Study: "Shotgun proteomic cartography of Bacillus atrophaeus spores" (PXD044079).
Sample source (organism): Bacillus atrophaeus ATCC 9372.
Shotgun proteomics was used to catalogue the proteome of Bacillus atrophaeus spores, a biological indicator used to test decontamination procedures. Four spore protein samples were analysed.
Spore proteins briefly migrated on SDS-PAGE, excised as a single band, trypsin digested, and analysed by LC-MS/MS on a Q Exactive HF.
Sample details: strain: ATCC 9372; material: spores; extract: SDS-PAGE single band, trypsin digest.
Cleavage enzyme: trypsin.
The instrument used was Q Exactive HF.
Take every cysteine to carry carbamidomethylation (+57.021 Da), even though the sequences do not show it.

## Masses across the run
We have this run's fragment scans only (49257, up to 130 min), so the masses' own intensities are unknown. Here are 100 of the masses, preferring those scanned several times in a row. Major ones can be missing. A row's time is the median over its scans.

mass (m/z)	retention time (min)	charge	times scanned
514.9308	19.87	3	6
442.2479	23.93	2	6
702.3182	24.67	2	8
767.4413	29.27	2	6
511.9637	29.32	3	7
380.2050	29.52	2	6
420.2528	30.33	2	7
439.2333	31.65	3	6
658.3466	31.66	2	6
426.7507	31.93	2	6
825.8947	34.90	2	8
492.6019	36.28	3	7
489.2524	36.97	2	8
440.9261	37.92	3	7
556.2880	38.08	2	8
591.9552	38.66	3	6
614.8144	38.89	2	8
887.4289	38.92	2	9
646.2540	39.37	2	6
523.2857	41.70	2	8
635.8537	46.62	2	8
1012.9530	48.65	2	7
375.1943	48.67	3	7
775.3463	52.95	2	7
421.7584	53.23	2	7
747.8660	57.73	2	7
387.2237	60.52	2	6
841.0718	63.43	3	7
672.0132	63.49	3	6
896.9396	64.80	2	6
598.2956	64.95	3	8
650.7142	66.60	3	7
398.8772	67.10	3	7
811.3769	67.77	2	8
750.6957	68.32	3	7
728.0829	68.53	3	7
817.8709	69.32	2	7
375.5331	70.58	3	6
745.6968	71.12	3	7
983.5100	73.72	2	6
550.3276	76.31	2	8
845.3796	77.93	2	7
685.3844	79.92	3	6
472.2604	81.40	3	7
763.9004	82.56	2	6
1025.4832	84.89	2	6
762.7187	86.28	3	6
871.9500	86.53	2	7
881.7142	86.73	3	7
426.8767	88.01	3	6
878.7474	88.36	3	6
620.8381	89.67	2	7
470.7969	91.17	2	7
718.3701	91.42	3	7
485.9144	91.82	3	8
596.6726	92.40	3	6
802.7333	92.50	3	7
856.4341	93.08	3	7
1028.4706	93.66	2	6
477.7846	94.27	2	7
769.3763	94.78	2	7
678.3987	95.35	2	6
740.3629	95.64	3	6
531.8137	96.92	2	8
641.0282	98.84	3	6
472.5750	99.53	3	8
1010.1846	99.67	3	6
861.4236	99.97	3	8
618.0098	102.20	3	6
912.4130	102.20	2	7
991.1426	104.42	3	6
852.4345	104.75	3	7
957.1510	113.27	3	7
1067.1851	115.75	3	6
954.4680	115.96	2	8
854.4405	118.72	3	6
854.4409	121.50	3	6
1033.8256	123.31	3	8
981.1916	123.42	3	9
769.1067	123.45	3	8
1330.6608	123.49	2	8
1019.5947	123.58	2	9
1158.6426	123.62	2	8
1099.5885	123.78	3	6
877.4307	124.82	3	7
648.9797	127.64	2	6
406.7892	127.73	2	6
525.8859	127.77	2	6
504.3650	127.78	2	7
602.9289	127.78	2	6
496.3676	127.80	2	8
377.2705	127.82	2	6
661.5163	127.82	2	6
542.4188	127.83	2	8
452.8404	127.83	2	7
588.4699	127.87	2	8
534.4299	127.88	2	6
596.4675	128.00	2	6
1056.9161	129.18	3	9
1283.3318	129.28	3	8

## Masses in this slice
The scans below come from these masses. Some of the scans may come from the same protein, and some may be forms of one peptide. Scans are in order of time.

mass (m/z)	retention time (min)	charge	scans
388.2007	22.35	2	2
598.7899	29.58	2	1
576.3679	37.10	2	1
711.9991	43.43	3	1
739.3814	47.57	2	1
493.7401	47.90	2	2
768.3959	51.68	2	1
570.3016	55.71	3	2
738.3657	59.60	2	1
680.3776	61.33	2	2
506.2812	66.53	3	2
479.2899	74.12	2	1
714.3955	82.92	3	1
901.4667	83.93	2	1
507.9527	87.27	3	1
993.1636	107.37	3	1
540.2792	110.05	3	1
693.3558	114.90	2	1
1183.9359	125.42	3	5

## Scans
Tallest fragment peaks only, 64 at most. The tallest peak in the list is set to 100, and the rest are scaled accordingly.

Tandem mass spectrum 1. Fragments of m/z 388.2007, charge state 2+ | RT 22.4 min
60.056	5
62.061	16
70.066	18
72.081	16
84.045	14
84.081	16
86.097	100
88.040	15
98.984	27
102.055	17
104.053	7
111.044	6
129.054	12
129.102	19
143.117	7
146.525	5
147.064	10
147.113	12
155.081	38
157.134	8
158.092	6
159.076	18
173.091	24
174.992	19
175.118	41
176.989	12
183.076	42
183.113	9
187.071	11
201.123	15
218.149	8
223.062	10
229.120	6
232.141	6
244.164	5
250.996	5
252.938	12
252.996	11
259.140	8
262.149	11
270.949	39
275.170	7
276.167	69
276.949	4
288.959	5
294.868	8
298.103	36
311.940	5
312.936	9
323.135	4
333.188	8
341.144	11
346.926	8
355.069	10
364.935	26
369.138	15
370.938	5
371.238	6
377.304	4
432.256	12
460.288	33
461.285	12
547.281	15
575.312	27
What it could be:
1) EADALTR [75%]
2) LDDVSAR [20%]
Another sequence also explains some of the peaks.
Fragment annotation, assuming the first: 84.05 [Imm-E-H2O] | 86.10 [Imm-L/I] | 88.04 [Imm-D] | 102.06 [a1+] | 158.09 [y1-NH3+] | 159.08 [int. AD-CO] | 173.09 [a2+] | 175.12 [y1+] | 183.08 [b2-H2O+] | 187.07 [int. AD] | 259.14 [y2-NH3+] | 276.17 [y2+] | 298.10 [b3-H2O+] | 369.14 [b4-H2O+] | 371.24 [y3-H2O+] | 460.29 [y4+] | 575.31 [y5+]

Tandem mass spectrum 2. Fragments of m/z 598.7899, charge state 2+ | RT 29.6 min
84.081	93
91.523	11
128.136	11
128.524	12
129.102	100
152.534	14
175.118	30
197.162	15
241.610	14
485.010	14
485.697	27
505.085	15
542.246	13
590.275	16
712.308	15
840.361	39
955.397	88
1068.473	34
What it could be:
1) KIDQYQMDR [99%]
Fragment annotation: 84.08 [Imm-K-NH3] | 175.12 [y1+] | 590.28 [precursor-NH3++] | 712.31 [y5+] | 840.36 [y6+] | 955.40 [y7+] | 1068.47 [y8+]

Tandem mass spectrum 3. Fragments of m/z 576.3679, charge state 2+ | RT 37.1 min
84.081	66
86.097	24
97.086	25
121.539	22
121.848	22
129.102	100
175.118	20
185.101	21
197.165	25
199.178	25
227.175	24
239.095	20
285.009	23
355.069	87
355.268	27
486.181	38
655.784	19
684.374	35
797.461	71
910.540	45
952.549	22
What it could be:
1) KLILTHISAR [90%]
Fragment annotation: 84.08 [Imm-K-NH3] | 86.10 [Imm-L/I] | 175.12 [y1+] | 355.27 [b3+] | 684.37 [y6+] | 797.46 [y7+] | 910.54 [y8+]

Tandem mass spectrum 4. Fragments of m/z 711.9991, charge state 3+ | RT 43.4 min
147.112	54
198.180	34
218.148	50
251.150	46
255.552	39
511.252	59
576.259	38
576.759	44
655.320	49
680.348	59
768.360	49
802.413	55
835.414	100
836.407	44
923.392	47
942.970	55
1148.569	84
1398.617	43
What it could be:
1) GDDKLAHDYFHSTTEQAAK [60%]
2) something unlisted [40%]
Fragment annotation: 147.11 [y1+] | 218.15 [y2+] | 511.25 [b5-H2O+] | 835.41 [y8+] | 923.39 [b16++]

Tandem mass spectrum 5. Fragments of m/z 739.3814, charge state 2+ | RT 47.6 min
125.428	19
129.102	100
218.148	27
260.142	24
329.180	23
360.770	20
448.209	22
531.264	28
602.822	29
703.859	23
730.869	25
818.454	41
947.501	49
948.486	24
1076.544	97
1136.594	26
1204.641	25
What it could be:
1) AAMKEETSLGLEAK [90%]
Fragment annotation: 129.10 [y1-H2O+] | 218.15 [y2+] | 260.14 [int. MK] | 329.18 [y3-H2O+] | 531.26 [b5+] | 602.82 [y11++] | 703.86 [y13++] | 730.87 [precursor-NH3++] | 818.45 [y8+] | 947.50 [y9+] | 1076.54 [y10+] | 1204.64 [y11+]

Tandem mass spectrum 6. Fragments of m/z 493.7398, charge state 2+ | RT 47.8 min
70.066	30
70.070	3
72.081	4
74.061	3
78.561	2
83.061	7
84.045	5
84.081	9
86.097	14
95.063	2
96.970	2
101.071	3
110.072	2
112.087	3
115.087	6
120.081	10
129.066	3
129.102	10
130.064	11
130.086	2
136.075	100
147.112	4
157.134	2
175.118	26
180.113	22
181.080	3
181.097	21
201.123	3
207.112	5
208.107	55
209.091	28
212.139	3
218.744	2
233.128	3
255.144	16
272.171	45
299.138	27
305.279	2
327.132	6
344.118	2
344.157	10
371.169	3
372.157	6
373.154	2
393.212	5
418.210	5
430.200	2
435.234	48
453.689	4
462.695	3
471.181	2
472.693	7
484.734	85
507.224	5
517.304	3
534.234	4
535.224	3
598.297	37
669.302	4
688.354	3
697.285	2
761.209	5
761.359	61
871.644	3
What it could be: unidentified

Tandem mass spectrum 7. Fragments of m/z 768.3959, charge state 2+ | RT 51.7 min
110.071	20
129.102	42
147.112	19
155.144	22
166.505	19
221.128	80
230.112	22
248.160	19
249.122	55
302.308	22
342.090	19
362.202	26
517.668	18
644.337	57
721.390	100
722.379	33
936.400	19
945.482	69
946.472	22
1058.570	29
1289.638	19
What it could be:
1) TFTQISHPYVNTK [99%]
Fragment annotation: 110.07 [Imm-H] | 129.10 [y1-H2O+] | 147.11 [y1+] | 221.13 [a2+] | 230.11 [int. TQ] | 248.16 [y2+] | 249.12 [b2+] | 362.20 [y3+] | 644.34 [y11++] | 721.39 [y6+] | 945.48 [y8+] | 1058.57 [y9+]

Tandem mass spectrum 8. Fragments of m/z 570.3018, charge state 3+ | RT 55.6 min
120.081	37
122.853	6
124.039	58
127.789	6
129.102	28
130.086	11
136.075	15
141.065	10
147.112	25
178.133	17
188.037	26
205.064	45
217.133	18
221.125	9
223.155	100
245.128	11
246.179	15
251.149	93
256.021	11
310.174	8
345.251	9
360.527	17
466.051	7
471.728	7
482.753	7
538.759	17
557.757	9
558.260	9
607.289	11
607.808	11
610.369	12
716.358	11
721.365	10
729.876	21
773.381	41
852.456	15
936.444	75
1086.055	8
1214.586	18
What it could be:
1) HLPFSFQNQHQVVK [99%]
Fragment annotation: 120.08 [Imm-F] | 129.10 [y1-H2O+] | 130.09 [y1-NH3+] | 147.11 [y1+] | 217.13 [int. PF-CO] | 223.16 [a2+] | 245.13 [int. PF] | 246.18 [y2+] | 251.15 [b2+] | 345.25 [y3+] | 607.29 [int. PFSFQ] | 607.81 [y10++] | 610.37 [y5+] | 721.37 [y12-NH3++] | 729.88 [y12++] | 773.38 [b13-NH3++] | 852.46 [y7+]

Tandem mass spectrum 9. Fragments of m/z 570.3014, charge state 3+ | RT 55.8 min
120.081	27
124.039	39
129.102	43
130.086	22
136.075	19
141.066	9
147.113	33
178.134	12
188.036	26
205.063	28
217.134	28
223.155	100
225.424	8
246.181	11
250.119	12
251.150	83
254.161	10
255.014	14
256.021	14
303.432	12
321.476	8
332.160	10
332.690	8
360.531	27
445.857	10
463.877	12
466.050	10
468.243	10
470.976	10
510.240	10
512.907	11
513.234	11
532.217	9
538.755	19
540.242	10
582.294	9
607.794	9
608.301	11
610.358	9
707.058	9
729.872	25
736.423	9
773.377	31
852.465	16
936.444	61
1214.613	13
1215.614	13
Same precursor as scan 8 and at about the same time. Recurring here: that scan's b2+, y1+, y2+, y5+, y7+ and y12++.
What it could be:
1) HLPFSFQNQHQVVK [99%]
Fragment annotation: 120.08 [Imm-F] | 129.10 [y1-H2O+] | 130.09 [y1-NH3+] | 147.11 [y1+] | 223.16 [a2+] | 246.18 [y2+] | 251.15 [b2+] | 332.16 [int. PFS] | 582.29 [b5+] | 610.36 [y5+] | 729.87 [y12++] | 773.38 [b13-NH3++] | 852.47 [y7+] | 1214.61 [y10+] | 1215.61 [y10+ isotope]

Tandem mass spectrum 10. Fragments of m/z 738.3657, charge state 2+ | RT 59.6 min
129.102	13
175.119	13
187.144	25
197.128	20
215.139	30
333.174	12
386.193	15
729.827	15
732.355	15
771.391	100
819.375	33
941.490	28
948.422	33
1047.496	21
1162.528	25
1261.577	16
What it could be:
1) ITVDVESGNEVGEK [99%]
Fragment annotation: 129.10 [y1-H2O+] | 187.14 [a2+] | 197.13 [b2-H2O+] | 215.14 [b2+] | 333.17 [y3+] | 732.36 [y7+] | 819.38 [y8+] | 948.42 [y9+] | 1047.50 [y10+] | 1162.53 [y11+] | 1261.58 [y12+]

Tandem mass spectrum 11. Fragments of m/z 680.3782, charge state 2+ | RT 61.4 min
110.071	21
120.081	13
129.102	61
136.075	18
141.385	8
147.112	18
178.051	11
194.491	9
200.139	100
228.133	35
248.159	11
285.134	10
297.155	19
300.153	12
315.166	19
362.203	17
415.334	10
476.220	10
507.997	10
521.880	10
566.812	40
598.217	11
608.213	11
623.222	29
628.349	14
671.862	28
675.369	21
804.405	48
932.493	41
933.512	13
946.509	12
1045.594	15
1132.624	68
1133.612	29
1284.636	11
What it could be:
1) NISLKEAIEGGTK [99%]
Fragment annotation: 129.10 [y1-H2O+] | 147.11 [y1+] | 200.14 [a2+] | 228.13 [b2+] | 248.16 [y2+] | 297.16 [b3-H2O+] | 300.15 [int. IEG] | 315.17 [b3+] | 362.20 [y4+] | 566.81 [y11++] | 671.86 [precursor-NH3++] | 675.37 [y7+] | 804.41 [y8+] | 932.49 [y9+] | 1045.59 [y10+] | 1132.62 [y11+]

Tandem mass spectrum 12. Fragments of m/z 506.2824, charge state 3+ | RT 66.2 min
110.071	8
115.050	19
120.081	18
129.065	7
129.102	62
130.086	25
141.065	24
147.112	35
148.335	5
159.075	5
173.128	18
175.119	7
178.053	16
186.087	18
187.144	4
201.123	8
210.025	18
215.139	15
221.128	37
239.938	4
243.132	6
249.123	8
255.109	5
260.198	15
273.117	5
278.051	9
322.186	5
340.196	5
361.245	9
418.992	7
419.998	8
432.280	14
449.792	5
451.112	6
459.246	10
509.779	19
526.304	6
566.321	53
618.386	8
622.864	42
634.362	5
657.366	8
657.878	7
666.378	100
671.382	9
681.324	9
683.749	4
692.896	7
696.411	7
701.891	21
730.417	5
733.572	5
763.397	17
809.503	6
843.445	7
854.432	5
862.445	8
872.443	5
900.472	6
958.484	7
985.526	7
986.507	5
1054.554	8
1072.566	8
What it could be:
1) GGASLLRDESVATLK [99%]
Fragment annotation: 115.05 [b2+] | 129.07 [int. GA] | 129.10 [y1-H2O+] | 130.09 [y1-NH3+] | 141.07 [int. AS-H2O] | 147.11 [y1+] | 159.08 [int. AS] | 173.13 [int. SL-CO] | 186.09 [b3+] | 187.14 [int. TL-CO] | 201.12 [int. SL] | 215.14 [int. TL] | 255.11 [b4-H2O+] | 260.20 [y2+] | 273.12 [b4+] | 361.25 [y3+] | 432.28 [y4+] | 509.78 [y9++] | 566.32 [y10++] | 618.39 [y6+] | 622.86 [y11++] | 657.37 [y12-H2O++] | 666.38 [y12++] | 692.90 [y13-H2O++] | 701.89 [y13++] | 730.42 [y14++] | 862.45 [y8+]

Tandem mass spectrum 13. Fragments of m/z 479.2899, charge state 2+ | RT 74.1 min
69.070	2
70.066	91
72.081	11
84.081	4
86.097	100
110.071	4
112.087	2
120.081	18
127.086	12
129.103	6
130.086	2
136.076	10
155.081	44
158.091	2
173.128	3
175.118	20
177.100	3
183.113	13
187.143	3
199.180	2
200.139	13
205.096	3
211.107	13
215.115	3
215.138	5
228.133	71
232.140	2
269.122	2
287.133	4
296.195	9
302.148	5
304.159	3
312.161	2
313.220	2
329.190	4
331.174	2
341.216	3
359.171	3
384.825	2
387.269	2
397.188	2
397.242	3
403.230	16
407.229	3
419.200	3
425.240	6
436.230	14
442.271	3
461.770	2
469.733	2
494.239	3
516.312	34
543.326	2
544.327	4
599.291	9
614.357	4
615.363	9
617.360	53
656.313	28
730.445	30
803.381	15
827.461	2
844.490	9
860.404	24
What it could be:
1) LNITIVER [99%]
Fragment annotation: 72.08 [Imm-V] | 86.10 [Imm-L/I] | 112.09 [Imm-R-NH3] | 158.09 [y1-NH3+] | 175.12 [y1+] | 187.14 [int. IT-CO] | 200.14 [a2+] | 211.11 [b2-NH3+] | 215.14 [int. IT] | 228.13 [b2+] | 287.13 [y2-NH3+] | 304.16 [y2+] | 313.22 [a3+] | 341.22 [b3+] | 403.23 [y3+] | 425.24 [b4-NH3+] | 442.27 [b4+] | 516.31 [y4+] | 617.36 [y5+] | 730.45 [y6+] | 827.46 [y7-NH3+] | 844.49 [y7+]

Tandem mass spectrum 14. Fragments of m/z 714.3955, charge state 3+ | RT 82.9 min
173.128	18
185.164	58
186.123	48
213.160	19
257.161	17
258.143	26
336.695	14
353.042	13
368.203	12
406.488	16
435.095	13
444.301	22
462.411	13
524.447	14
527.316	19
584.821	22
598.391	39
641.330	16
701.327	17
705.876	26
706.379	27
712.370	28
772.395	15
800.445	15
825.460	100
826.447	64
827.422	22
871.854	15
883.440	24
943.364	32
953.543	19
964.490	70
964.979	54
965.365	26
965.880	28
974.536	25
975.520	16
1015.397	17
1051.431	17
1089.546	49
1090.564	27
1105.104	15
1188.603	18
What it could be:
1) NIRQEALKVDSSMAPLLQK [90%]
Fragment annotation: 257.16 [y2-H2O+] | 258.14 [y2-NH3+] | 598.39 [y5+] | 641.33 [b5+] | 712.37 [b6+] | 772.40 [b14++] | 825.46 [b7+] | 953.54 [b8+] | 974.54 [y9+] | 1089.55 [y10+]

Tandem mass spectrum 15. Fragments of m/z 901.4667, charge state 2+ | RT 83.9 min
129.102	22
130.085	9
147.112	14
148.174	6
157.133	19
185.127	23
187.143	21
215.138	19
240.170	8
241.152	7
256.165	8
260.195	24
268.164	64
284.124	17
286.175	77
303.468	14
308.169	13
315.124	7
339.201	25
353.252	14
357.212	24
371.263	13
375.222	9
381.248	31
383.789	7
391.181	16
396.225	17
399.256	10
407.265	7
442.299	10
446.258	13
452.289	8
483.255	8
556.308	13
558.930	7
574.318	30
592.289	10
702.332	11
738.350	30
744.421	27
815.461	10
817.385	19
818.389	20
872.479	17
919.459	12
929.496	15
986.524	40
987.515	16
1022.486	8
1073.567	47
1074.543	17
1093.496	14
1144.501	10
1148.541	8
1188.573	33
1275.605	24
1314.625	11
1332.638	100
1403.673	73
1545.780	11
What it could be:
1) ALTIAGSDSGGGAGIQADLK [99%]
Fragment annotation: 129.10 [y1-H2O+] | 130.09 [y1-NH3+] | 147.11 [y1+] | 157.13 [a2+] | 185.13 [b2+] | 187.14 [int. LT-CO] | 215.14 [int. LT] | 260.20 [y2+] | 268.16 [b3-H2O+] | 286.18 [b3+] | 357.21 [y3-H2O+] | 371.26 [a4+] | 375.22 [y3+] | 381.25 [b4-H2O+] | 399.26 [b4+] | 446.26 [y4+] | 452.29 [b5-H2O+] | 556.31 [y5-H2O+] | 574.32 [y5+] | 702.33 [y16++] | 744.42 [y7+] | 815.46 [y8+] | 872.48 [y9+] | 929.50 [y10+] | 986.52 [y11+] | 1073.57 [y12+] | 1188.57 [y13+] | 1275.61 [y14+] | 1314.63 [y15-H2O+] | 1332.64 [y15+] | 1403.67 [y16+]

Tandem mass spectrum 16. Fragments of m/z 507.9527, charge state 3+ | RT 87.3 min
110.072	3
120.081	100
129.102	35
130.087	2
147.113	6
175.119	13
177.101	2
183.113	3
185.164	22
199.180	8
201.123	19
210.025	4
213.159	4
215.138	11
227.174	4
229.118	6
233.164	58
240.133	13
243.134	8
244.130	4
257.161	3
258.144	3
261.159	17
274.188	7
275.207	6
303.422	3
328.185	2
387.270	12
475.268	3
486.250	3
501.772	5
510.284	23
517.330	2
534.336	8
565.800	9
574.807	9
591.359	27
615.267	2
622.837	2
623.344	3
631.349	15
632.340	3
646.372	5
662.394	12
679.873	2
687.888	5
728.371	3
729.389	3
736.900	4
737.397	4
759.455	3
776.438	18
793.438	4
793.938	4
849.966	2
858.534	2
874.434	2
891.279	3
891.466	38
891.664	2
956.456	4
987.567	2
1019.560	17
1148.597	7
What it could be:
1) FLIEKDNAGFIVR [99%]
Fragment annotation: 120.08 [Imm-F] | 175.12 [y1+] | 185.16 [int. IV-CO] | 199.18 [int. LI-CO] | 213.16 [int. IV] | 215.14 [int. IE-CO] | 227.17 [int. LI] | 233.16 [a2+] | 240.13 [int. EK-H2O] | 243.13 [int. IE] | 244.13 [int. KD] | 257.16 [y2-NH3+] | 258.14 [int. EK] | 261.16 [b2+] | 274.19 [y2+] | 387.27 [y3+] | 501.77 [y9-NH3++] | 510.28 [y9++] | 534.34 [y4+] | 565.80 [y10-H2O++] | 574.81 [y10++] | 591.36 [y5+] | 622.84 [y11-NH3++] | 623.34 [y11-NH3++ isotope] | 631.35 [y11++] | 662.39 [y6+] | 687.89 [y12++] | 776.44 [y7+] | 874.43 [y8-NH3+] | 891.47 [y8+] | 1019.56 [y9+] | 1148.60 [y10+]

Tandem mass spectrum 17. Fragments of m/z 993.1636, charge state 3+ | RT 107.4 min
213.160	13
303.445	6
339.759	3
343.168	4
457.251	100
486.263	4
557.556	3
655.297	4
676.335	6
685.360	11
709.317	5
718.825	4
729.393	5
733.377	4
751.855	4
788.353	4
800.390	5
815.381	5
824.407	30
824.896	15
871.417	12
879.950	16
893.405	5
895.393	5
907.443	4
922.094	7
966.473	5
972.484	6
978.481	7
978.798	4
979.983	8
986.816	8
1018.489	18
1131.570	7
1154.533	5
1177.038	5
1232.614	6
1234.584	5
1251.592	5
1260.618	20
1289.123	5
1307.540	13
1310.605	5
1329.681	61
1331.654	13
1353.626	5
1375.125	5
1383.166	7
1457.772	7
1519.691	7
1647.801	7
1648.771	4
What it could be: no peptide assigned

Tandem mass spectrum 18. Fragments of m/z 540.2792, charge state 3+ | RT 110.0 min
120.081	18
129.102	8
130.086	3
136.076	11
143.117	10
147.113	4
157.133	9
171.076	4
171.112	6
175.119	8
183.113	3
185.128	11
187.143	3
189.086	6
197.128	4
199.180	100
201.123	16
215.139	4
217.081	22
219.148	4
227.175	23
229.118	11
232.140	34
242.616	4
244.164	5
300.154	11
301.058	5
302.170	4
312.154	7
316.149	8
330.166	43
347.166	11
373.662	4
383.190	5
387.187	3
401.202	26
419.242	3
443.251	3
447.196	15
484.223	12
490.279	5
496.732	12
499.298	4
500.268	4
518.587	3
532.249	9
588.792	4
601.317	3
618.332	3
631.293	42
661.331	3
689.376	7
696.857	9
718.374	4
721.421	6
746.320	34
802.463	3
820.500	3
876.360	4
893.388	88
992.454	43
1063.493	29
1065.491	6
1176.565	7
What it could be:
1) LITDLAVFDFHDGR [99%]
Fragment annotation: 120.08 [Imm-F] | 143.12 [int. AV-CO] | 157.13 [int. LA-CO] | 171.11 [int. AV] | 175.12 [y1+] | 185.13 [int. LA] | 187.14 [int. IT-CO] | 189.09 [int. TD-CO] | 197.13 [int. IT-H2O] | 199.18 [a2+] | 201.12 [int. DL-CO] | 215.14 [int. IT] | 217.08 [int. TD] | 227.18 [b2+] | 229.12 [int. DL] | 232.14 [y2+] | 242.62 [y4++] | 300.15 [int. DLA] | 312.15 [int. ITD-H2O] | 316.15 [y5++] | 330.17 [int. ITD] | 347.17 [y3+] | 373.66 [y6++] | 401.20 [int. TDLA] | 443.25 [b4+] | 447.20 [y7++] | 484.22 [y4+] | 496.73 [y8++] | 532.25 [y9++] | 588.79 [y10++] | 631.29 [y5+] | 746.32 [y6+] | 876.36 [y7-NH3+] | 893.39 [y7+] | 992.45 [y8+] | 1063.49 [y9+]

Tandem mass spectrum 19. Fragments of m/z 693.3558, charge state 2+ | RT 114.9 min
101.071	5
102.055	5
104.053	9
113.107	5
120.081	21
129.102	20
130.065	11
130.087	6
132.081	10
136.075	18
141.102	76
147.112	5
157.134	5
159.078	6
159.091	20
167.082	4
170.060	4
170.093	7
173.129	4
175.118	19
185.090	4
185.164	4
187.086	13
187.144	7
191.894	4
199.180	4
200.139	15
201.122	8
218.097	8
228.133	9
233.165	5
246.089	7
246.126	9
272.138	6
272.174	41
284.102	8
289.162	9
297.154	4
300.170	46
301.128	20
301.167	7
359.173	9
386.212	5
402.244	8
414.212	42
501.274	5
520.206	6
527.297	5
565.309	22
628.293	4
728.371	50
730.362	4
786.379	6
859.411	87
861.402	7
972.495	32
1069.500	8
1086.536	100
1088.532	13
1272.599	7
What it could be:
1) IWNIMYYLNR [99%]
Fragment annotation: 104.05 [Imm-M] | 136.08 [Imm-Y] | 159.09 [Imm-W] | 175.12 [y1+] | 200.14 [int. NI-CO] | 228.13 [int. NI] | 272.14 [y2-NH3+] | 272.17 [a2+] | 289.16 [y2+] | 300.17 [b2+] | 301.13 [int. WN] | 359.17 [int. NIM] | 402.24 [y3+] | 414.21 [b3+] | 527.30 [b4+] | 565.31 [y4+] | 628.29 [y9-NH3++] | 728.37 [y5+] | 859.41 [y6+] | 972.50 [y7+] | 1086.54 [y8+]

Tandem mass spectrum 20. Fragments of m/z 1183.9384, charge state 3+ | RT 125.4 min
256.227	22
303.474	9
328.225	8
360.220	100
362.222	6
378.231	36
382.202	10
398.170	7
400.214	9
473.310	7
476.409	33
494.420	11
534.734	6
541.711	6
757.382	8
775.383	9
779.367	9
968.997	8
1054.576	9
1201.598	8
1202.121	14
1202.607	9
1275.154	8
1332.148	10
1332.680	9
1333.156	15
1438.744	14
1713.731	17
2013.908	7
What it could be: none found

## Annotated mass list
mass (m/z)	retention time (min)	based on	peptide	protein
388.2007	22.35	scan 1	EADALTR (uncertain)	-
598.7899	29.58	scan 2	KIDQYQMDR	Hydroxymethylpyrimidine/phosphomethylpyrimidine kinase (A0ABM5LUY3)
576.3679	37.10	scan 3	KLILTHISAR	rnz
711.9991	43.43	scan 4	GDDKLAHDYFHSTTEQAAK (uncertain)	rnz, if the peptide is right
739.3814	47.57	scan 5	AAMKEETSLGLEAK	adk
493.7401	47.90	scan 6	unassigned	-
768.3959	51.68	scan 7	TFTQISHPYVNTK	Hydroxymethylpyrimidine/phosphomethylpyrimidine kinase (A0ABM5LUY3)
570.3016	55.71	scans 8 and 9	HLPFSFQNQHQVVK	bshC
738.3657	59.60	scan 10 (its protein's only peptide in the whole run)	ITVDVESGNEVGEK	N-acetyltransferase domain-containing protein (A0ABM5LTZ6) (rests on one peptide)
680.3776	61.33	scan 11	NISLKEAIEGGTK	bshC
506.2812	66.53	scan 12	GGASLLRDESVATLK	Hydroxymethylpyrimidine/phosphomethylpyrimidine kinase (A0ABM5LUY3)
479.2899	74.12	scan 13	LNITIVER	bshC
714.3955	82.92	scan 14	NIRQEALKVDSSMAPLLQK	bshC
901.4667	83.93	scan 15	ALTIAGSDSGGGAGIQADLK	Hydroxymethylpyrimidine/phosphomethylpyrimidine kinase (A0ABM5LUY3)
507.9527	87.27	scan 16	FLIEKDNAGFIVR	bshC
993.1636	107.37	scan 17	unassigned	-
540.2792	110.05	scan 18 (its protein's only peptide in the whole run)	LITDLAVFDFHDGR	ScoB (A0ABM5M2U1) (rests on one peptide)
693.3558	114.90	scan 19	IWNIMYYLNR	bshC
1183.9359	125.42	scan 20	unassigned	-

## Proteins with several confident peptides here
- Scans 2, 7, 12 and 15: 4 peptides of Hydroxymethylpyrimidine/phosphomethylpyrimidine kinase (BATR1942_03500, A0ABM5LUY3). These scans cover residues 6-25, 93-101, 112-126 and 194-206 of its 271 residues.
- Scans 8, 9, 11, 13, 14, 16 and 19: 6 peptides of Putative cysteine ligase BshC (bshC, A0ABN3Z9N7). These scans cover residues 293-305, 378-385, 395-407, 439-457, 505-514 and 525-538 of its 539 residues.